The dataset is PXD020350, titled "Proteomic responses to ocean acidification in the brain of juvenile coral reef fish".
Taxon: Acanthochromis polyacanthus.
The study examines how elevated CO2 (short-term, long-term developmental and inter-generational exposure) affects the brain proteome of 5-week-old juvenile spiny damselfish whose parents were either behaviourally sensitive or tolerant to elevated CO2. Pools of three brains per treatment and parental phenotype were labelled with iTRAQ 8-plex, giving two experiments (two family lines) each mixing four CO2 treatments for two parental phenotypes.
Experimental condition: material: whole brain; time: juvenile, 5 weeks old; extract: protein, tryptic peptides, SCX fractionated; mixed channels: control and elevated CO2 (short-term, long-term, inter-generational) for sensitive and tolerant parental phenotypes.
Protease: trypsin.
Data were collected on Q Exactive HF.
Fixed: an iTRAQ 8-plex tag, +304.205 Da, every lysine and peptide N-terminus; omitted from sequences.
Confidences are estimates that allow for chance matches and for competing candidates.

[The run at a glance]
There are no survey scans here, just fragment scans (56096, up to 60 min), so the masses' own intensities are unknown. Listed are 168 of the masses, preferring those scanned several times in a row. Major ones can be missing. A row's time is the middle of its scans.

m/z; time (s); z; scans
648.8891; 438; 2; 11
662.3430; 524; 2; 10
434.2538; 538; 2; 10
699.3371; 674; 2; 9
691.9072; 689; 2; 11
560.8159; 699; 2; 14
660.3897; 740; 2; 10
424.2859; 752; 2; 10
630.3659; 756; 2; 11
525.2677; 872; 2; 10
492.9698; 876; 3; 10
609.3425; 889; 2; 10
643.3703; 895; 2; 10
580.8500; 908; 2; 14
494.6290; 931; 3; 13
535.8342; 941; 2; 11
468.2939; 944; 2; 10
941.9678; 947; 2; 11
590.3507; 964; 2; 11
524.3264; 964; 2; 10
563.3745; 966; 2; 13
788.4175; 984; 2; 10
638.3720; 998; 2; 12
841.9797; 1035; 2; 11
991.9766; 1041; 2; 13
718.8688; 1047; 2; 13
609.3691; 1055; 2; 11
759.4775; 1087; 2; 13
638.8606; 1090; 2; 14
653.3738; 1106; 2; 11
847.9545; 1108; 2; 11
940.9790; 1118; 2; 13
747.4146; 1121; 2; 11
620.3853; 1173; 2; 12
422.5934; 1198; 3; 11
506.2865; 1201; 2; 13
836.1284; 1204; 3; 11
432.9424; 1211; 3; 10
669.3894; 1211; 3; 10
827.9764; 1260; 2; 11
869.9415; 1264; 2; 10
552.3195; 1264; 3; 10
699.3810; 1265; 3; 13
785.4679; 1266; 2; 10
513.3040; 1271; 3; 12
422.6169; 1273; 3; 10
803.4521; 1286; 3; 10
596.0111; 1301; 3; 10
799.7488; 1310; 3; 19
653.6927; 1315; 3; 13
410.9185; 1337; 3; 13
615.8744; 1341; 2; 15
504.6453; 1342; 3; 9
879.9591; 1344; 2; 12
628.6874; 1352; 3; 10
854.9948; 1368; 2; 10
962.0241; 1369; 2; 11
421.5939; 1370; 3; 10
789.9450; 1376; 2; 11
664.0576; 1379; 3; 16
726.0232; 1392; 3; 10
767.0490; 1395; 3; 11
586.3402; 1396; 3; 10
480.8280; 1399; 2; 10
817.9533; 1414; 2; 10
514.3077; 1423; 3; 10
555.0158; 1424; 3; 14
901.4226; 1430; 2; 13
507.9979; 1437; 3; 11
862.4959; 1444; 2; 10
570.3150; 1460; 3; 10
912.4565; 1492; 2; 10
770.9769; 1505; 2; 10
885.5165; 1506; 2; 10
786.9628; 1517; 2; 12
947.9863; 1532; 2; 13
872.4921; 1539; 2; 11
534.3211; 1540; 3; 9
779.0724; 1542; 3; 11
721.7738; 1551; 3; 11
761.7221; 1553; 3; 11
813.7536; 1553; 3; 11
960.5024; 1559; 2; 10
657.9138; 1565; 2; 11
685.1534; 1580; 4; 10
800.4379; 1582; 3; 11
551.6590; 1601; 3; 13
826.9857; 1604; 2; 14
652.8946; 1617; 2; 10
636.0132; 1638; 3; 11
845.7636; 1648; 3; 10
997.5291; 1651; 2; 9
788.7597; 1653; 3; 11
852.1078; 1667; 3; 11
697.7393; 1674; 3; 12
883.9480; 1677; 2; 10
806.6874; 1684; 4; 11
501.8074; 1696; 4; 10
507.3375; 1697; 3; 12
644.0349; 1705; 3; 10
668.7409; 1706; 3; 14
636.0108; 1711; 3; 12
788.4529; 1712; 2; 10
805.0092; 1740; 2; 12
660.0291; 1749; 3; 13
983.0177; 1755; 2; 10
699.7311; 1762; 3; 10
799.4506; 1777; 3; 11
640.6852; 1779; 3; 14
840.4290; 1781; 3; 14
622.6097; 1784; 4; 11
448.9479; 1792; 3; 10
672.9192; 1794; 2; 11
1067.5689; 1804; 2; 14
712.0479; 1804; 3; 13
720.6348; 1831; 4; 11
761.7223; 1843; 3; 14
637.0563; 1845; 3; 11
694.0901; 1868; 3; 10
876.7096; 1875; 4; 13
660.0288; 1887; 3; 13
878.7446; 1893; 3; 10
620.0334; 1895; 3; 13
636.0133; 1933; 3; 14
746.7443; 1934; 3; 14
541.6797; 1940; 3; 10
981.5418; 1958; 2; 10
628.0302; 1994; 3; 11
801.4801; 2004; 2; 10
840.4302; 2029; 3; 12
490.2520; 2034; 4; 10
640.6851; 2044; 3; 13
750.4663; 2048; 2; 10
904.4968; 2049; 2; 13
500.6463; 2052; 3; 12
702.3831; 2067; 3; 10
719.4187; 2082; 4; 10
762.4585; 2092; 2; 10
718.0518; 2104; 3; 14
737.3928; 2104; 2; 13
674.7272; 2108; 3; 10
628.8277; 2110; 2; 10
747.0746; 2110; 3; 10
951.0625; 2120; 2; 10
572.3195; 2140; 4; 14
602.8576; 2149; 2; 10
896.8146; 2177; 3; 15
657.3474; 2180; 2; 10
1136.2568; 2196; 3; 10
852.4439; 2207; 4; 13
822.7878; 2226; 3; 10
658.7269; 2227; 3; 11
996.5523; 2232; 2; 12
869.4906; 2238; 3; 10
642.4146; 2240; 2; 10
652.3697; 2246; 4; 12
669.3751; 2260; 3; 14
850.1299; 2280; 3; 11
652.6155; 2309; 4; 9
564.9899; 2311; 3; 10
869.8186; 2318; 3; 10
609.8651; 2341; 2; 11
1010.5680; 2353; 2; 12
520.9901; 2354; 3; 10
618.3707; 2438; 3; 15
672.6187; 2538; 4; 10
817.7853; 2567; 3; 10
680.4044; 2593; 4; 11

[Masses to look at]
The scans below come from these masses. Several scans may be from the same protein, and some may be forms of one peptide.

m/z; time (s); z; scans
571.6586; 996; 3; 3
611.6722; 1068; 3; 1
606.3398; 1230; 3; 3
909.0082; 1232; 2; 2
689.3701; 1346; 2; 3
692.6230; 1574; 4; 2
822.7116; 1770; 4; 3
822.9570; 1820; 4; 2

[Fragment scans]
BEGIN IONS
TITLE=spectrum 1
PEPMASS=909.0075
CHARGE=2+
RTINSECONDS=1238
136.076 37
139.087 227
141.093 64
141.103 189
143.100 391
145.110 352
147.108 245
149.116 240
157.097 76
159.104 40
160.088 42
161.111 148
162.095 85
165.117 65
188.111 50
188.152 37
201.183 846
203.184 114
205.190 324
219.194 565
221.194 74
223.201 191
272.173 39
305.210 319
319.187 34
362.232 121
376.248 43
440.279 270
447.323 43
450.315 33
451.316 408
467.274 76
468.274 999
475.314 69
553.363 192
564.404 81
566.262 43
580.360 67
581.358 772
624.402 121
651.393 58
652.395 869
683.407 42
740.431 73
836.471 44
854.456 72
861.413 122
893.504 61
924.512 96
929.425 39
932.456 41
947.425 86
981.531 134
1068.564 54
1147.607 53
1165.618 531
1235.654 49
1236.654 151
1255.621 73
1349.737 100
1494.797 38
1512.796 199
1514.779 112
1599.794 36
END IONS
Assignments: imm. Y 136.076, whole tag 305.210, a1 440.279, y1 451.316, b1 468.274, a2 553.363, b2 581.358, a3 624.402, b3 652.395, y3 683.407, y4 740.431, b5 836.471, b6 893.504, y6 924.512, y7 981.531, y8 1068.564, y9-H2O 1147.607, y9 1165.618, b10 1235.654, y10 1236.654, y11 1349.737
ID: YLAPSGPSGTMK
Probability: 99%
Source protein: Fascin (A0A3Q1G616)

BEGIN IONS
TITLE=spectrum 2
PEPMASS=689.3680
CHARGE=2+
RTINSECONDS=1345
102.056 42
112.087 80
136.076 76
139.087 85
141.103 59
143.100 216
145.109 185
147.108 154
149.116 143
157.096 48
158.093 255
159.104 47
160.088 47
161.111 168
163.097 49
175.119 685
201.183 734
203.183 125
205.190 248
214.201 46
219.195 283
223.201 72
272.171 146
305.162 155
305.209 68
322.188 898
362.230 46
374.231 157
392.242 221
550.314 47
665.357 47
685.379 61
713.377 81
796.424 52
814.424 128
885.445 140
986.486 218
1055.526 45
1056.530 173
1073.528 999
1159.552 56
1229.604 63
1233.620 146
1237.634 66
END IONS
Assignments: imm. E 102.056, imm. R-NH3 112.087, imm. Y 136.076, y1-NH3 158.093, y1 175.119, y2-NH3 305.162, y2 322.188, b1 392.242, b3 550.314, y5 665.357, a4 685.379, b4 713.377, b5 814.424, y7 885.445, y8 986.486
ID: STGYTLEFR
Probability: 99%
Source protein: Fascin (A0A3Q1G616)

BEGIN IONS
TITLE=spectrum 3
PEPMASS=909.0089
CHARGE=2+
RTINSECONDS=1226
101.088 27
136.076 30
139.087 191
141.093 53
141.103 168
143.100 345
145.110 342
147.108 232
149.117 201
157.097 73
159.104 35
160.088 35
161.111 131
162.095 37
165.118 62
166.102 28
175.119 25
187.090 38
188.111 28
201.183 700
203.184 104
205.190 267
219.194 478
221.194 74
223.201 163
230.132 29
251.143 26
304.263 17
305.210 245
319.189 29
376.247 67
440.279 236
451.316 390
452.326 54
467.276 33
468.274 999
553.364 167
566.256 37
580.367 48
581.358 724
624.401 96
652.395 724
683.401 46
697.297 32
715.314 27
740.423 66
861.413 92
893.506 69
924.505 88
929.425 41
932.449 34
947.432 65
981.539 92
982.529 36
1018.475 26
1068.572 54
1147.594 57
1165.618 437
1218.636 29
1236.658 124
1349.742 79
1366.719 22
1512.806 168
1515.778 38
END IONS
Same precursor as scan 1 and at about the same time. Recurring here: scan 1's y3, y4, y6, y7, y8, y9, y10 and y11.
Assignments: imm. Y 136.076, whole tag 305.210, a1 440.279, y1 451.316, b1 468.274, a2 553.364, b2 581.358, a3 624.401, b3 652.395, y3 683.401, y4 740.423, b6 893.506, y6 924.505, y7 981.539, y8 1068.572, y9-H2O 1147.594, y9 1165.618, y10-H2O 1218.636, y10 1236.658, y11 1349.742, b11 1366.719
ID: YLAPSGPSGTMK
Probability: 99%
Source protein: Fascin (A0A3Q1G616)

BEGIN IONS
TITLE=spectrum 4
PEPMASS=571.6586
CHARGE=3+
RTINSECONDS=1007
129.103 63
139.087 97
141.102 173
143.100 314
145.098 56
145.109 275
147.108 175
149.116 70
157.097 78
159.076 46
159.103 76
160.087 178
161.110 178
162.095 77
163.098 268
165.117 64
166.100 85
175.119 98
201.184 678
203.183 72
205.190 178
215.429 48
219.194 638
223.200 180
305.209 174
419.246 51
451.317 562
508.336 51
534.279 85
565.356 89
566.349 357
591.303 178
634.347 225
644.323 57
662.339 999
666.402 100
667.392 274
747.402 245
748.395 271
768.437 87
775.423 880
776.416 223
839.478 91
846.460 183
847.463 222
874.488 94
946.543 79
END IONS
Assignments: whole tag 305.209, y1 451.317, b2 534.279, y2 566.349, b3 591.303, a4 634.347, b4-H2O 644.323, b4 662.339, y3 667.392, y4 768.437, b5 775.423, y5 839.478, b6 874.488
ID: NDGALVATTDK
Probability: 99%
Source protein: Fascin (A0A3Q1G616)

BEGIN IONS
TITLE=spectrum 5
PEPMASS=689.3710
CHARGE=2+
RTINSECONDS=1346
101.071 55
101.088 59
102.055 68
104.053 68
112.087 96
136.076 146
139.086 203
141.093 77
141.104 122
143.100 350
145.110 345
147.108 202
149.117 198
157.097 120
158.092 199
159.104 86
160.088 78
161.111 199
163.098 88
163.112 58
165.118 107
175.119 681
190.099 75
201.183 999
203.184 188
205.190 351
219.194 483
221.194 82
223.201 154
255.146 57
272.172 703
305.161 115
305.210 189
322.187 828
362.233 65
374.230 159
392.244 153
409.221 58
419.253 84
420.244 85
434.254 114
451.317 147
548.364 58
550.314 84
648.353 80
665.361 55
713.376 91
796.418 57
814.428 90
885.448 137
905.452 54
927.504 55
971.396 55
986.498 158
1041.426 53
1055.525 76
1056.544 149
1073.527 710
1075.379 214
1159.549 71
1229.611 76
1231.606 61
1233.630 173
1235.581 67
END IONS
Same precursor as scan 2 and at about the same time. Recurring here: that scan's b3, b4, b5, y1, y2, y5, y7 and y8.
Assignments: imm. E 102.055, imm. R-NH3 112.087, imm. Y 136.076, y1-NH3 158.092, y1 175.119, y2-NH3 305.161, whole tag 305.210, y2 322.187, b1 392.244, b3 550.314, y5 665.361, b4 713.376, b5-H2O 796.418, b5 814.428, y7 885.448, b6 927.504, y8 986.498, b7 1056.544
ID: STGYTLEFR
Probability: 99%
Source protein: Fascin (A0A3Q1G616)

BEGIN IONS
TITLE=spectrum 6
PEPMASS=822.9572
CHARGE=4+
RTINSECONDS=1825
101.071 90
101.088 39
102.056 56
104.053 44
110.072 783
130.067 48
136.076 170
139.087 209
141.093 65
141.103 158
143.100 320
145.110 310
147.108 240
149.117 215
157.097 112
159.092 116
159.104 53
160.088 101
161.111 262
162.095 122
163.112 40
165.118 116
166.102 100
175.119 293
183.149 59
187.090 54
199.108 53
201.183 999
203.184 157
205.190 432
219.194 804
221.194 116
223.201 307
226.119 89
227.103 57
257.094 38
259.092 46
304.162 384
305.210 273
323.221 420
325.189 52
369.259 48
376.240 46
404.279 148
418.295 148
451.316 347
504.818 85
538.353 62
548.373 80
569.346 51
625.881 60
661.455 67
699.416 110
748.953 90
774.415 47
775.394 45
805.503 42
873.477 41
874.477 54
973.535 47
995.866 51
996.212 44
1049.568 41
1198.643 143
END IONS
Assignments: imm. Q 101.071, imm. E 102.056, imm. H 110.072, y1 175.119, y2 304.162, internal-PQV 325.189, b1 404.279, b4++ 504.818, b5++ 569.346, b6++ 625.881, b7++ 699.416, b8++ 748.953, y7 775.394, y9 973.535, y11 1198.643
ID: VGKDELFVLEQSHPQVVLTAAN[+0.9840]ER
Probability: 98%
Source protein: Fascin (A0A3Q1G616)

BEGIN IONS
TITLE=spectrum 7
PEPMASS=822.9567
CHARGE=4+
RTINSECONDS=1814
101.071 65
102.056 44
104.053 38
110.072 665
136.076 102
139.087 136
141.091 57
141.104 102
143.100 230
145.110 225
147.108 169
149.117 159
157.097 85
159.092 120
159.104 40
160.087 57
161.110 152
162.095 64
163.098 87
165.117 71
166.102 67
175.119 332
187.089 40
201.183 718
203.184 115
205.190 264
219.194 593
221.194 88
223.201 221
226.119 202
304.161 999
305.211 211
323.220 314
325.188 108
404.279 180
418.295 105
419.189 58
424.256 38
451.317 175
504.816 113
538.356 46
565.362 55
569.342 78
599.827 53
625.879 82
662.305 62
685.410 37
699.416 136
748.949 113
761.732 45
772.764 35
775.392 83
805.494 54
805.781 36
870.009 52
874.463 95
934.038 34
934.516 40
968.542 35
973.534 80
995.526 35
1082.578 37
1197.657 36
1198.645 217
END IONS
Same precursor as scan 6 and at about the same time. Shared peaks include that scan's b6++, b7++, b8++, y1, y2, y7, y9 and y11.
Assignments: imm. Q 101.071, imm. E 102.056, imm. H 110.072, y1 175.119, y2 304.161, whole tag 305.211, internal-PQV 325.188, b1 404.279, y3 419.189, internal-PQVV 424.256, b4++ 504.816, b5++ 569.342, y11++ 599.827, b6++ 625.879, y6 662.305, b7++ 699.416, b8++ 748.949, b15+++ 772.764, y7 775.392, b9++ 805.494, b16+++ 805.781, b10++ 870.009, y8 874.463, b11++ 934.038, b12-H2O++ 968.542, y9 973.534, y11 1198.645
ID: VGKDELFVLEQSHPQVVLTAAN[+0.9840]ER
Probability: 99%
Source protein: Fascin (A0A3Q1G616)

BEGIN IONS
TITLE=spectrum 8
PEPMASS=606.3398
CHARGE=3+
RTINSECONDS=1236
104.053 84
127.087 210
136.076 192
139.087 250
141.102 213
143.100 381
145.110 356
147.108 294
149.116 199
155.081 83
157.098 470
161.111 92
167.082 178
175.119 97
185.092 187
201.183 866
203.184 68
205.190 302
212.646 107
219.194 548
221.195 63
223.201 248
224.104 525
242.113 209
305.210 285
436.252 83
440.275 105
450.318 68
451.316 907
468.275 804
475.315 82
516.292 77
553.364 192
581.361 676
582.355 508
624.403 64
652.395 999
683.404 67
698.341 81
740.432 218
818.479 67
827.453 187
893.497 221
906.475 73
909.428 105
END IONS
Same neutral mass as scan 1, at another charge and at about the same time. The peaks in common include scan 1's b1, b2, b3, b6, y1, y3 and y4.
Assignments: imm. M 104.053, internal-GP-CO 127.087, imm. Y 136.076, internal-GP 155.081, internal-PS-CO 157.098, internal-PS-H2O 167.082, internal-PS 185.092, internal-PSG-H2O 224.104, internal-PSG 242.113, whole tag 305.210, a1 440.275, y1 451.316, b1 468.275, a2 553.364, b2 581.361, y2 582.355, a3 624.403, b3 652.395, y3 683.404, y4 740.432, b5-H2O 818.479, y5 827.453, b6 893.497
ID: YLAPSGPSGTMK
Probability: 99%
Source protein: Fascin (A0A3Q1G616)

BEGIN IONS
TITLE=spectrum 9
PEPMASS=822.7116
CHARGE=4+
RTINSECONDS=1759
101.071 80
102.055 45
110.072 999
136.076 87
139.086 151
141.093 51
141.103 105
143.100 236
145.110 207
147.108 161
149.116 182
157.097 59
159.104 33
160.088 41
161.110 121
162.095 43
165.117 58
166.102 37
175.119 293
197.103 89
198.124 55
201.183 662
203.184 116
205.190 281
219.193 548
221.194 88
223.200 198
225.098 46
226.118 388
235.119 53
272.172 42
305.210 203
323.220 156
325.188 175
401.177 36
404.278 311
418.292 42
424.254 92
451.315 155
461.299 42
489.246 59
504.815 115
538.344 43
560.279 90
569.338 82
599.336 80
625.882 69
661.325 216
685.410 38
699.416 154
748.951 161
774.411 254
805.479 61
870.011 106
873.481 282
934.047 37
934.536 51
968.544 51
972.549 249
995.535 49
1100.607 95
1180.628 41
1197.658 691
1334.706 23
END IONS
Relative to scan 7, this peptide measures about 0.98 Da lighter. Shared peaks include scan 7's b4++, b5++, b6++, b7++, b8++, b10++, b11++ and y1. Moved by the same mass: scan 7's y6 to 661.325, y7 to 774.411, y8 to 873.481, y9 to 972.549, y11 to 1197.658.
Assignments: imm. Q 101.071, imm. E 102.055, imm. H 110.072, y1 175.119, internal-SH-CO 197.103, internal-PQ-CO 198.124, internal-SH 225.098, internal-PQ 226.118, internal-HP 235.119, internal-PQV 325.188, y3-NH3 401.177, b1 404.278, internal-PQVV 424.254, b2 461.299, y4 489.246, b4++ 504.815, y5 560.279, b5++ 569.338, y11++ 599.336, b6++ 625.882, y6 661.325, b7++ 699.416, b8++ 748.951, y7 774.411, b10++ 870.011, y8 873.481, b11++ 934.047, b12-H2O++ 968.544, y9 972.549, y10 1100.607, y11-NH3 1180.628, y11 1197.658, y12 1334.706
ID: VGKDELFVLEQSHPQVVLTAANER
Probability: 99%
Source protein: Fascin (A0A3Q1G616)

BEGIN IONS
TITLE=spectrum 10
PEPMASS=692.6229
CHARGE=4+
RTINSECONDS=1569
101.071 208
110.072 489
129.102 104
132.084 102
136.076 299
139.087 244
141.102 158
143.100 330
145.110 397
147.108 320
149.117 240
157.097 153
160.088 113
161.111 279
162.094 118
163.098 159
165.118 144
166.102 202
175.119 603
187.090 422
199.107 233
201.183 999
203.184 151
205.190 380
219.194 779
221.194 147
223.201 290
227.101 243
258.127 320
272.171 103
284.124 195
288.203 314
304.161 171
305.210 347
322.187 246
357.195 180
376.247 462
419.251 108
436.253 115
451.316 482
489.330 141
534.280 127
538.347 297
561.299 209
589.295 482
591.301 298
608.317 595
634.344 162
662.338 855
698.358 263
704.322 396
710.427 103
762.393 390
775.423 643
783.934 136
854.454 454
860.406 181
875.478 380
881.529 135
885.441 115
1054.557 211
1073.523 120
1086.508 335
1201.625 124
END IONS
Against scan 4, the neutral mass is about 1054.51 Da heavier. Shared peaks include that scan's b2, b3, b4 and b5.
Assignments: imm. Y 136.076, y1 175.119, whole tag 305.210, y2 322.187, b1 419.251, b2 534.280, b3 591.301, y13+++ 608.317, a4 634.344, b4 662.338, b5 775.423, y7 885.441, y9 1073.523
ID: NDGALVATTDKSTGYTLEFR
Probability: 99%
Source protein: Fascin (A0A3Q1G616)

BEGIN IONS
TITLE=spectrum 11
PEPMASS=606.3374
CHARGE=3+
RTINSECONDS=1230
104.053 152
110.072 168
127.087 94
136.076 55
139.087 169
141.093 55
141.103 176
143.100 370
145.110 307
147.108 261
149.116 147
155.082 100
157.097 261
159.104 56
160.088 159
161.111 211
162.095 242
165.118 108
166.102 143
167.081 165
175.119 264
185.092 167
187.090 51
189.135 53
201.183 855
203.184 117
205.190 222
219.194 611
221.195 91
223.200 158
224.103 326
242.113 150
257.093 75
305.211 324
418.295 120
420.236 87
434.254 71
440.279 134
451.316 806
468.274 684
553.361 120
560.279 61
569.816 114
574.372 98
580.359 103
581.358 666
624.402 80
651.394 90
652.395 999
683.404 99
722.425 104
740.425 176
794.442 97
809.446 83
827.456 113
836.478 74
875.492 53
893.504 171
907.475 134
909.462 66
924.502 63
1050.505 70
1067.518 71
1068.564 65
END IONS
The same precursor as scan 8 and at about the same time. Recurring here: that scan's b1, b2, b3, b6, y1, y3, y4 and y5.
Assignments: imm. M 104.053, imm. Y 136.076, internal-PSG-H2O 224.103, internal-PSG 242.113, whole tag 305.211, a1 440.279, y1 451.316, b1 468.274, a2 553.361, b2 581.358, a3 624.402, b3 652.395, y3 683.404, y4 740.425, y5-H2O 809.446, y5 827.456, b5 836.478, b6-H2O 875.492, b6 893.504, y6-NH3 907.475, y6 924.502, y8 1068.564
ID: YLAPSGPSGTMK
Probability: 99%
Source protein: Fascin (A0A3Q1G616)

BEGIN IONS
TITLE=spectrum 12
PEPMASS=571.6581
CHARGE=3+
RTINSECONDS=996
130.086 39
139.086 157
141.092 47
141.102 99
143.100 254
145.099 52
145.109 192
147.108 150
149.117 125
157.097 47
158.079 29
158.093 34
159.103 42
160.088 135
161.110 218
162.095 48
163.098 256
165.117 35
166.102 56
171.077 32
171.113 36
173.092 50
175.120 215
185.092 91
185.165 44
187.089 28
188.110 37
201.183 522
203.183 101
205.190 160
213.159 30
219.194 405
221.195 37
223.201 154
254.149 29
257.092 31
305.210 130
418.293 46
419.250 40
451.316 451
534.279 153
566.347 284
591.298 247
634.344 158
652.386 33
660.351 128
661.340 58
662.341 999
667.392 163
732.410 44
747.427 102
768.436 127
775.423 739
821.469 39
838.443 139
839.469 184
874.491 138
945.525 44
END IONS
The same precursor as scan 4 and at about the same time. Shared peaks include scan 4's b4, b5, b6, y1, y2, y3, y4 and y5.
Assignments: internal-VA 171.113, internal-AT 173.092, internal-LV-CO 185.165, internal-LV 213.159, whole tag 305.210, b1 419.250, y1 451.316, b2 534.279, y2 566.347, b3 591.298, a4 634.344, b4 662.341, y3 667.392, a5 747.427, y4 768.436, b5 775.423, y5-H2O 821.469, y5 839.469, b6 874.491, b7 945.525
ID: NDGALVATTDK
Probability: 99%
Source protein: Fascin (A0A3Q1G616)

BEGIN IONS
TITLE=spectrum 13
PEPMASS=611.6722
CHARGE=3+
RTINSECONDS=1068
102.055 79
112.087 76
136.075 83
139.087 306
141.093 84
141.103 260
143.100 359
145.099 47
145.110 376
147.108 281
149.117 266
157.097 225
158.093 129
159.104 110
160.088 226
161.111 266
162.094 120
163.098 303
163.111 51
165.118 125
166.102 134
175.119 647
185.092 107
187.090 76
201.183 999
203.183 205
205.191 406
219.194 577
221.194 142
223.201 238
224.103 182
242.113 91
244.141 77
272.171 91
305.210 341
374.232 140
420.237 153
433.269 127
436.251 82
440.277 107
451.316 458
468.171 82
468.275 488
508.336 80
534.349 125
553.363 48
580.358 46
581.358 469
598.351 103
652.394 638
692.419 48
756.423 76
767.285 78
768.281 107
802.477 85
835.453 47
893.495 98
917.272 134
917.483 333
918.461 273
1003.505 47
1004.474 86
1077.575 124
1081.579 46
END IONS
Compared with scan 3, the neutral mass is about 15.99 Da heavier. Recurring here: that scan's b1, b2, b3, b6 and y1. Shifted by that mass: scan 3's y4 to 756.423.
Assignments: imm. Y 136.075, internal-PSG-H2O 224.103, internal-PSG 242.113, whole tag 305.210, a1 440.277, y1 451.316, b1 468.275, y2-CH4SO 534.349, a2 553.363, b2 581.358, y2 598.351, b3 652.394, y4-CH4SO 692.419, y4 756.423, b6 893.495, b8 1077.575
ID: YLAPSGPSGTM[+15.9949]K
Probability: 99%
Source protein: Fascin (A0A3Q1G616)

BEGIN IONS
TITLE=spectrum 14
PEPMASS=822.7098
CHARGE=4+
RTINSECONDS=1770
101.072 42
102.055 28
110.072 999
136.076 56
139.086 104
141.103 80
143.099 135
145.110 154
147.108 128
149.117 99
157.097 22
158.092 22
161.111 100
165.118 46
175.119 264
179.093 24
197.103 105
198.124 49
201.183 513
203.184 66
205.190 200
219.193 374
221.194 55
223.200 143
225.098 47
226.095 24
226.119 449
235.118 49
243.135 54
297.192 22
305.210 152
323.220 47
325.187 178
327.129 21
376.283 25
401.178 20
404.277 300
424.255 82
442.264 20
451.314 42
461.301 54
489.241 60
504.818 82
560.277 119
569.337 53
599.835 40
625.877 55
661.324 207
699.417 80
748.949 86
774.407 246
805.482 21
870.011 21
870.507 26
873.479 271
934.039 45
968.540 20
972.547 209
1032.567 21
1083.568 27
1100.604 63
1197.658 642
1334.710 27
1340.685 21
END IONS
The same precursor as scan 9 and at about the same time. The peaks in common include scan 9's y5, y6, y7, y8, y9, y10, y11 and y12.
Assignments: imm. Q 101.072, imm. E 102.055, imm. H 110.072, y1-NH3 158.092, y1 175.119, internal-SH-CO 197.103, internal-PQ-CO 198.124, internal-SH 225.098, internal-PQ 226.119, internal-HP 235.118, internal-EL 243.135, whole tag 305.210, internal-PQV 325.187, a1 376.283, y3-NH3 401.178, b1 404.277, internal-PQVV 424.255, b2 461.301, y4 489.241, b4++ 504.818, y5 560.277, b5++ 569.337, b6++ 625.877, y6 661.324, b7++ 699.417, b8++ 748.949, y7 774.407, b9++ 805.482, b10++ 870.011, b10++ 13C 870.507, y8 873.479, b11++ 934.039, b12-H2O++ 968.540, y9 972.547, y10-NH3 1083.568, y10 1100.604, y11 1197.658, y12 1334.710
ID: VGKDELFVLEQSHPQVVLTAANER
Probability: 99%
Source protein: Fascin (A0A3Q1G616)

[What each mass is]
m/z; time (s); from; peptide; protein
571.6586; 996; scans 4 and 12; NDGALVATTDK; Fascin (A0A3Q1G616)
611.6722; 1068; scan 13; YLAPSGPSGTM[+15.9949]K; Fascin (A0A3Q1G616)
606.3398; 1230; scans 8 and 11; YLAPSGPSGTMK; Fascin (A0A3Q1G616)
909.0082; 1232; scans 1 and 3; YLAPSGPSGTMK; Fascin (A0A3Q1G616)
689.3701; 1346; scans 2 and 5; STGYTLEFR; Fascin (A0A3Q1G616)
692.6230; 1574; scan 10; NDGALVATTDKSTGYTLEFR; Fascin (A0A3Q1G616)
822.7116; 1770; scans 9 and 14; VGKDELFVLEQSHPQVVLTAANER; Fascin (A0A3Q1G616)
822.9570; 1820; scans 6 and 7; VGKDELFVLEQSHPQVVLTAAN[+0.9840]ER; Fascin (A0A3Q1G616)

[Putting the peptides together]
- Scans 1, 2, 3, 4, 5, 6, 7, 8, 9, 10, 11, 12, 13 and 14: 5 peptides of Fascin (A0A3Q1G616). These scans cover residues 201-220, 233-244 and 251-274 of its 498 residues.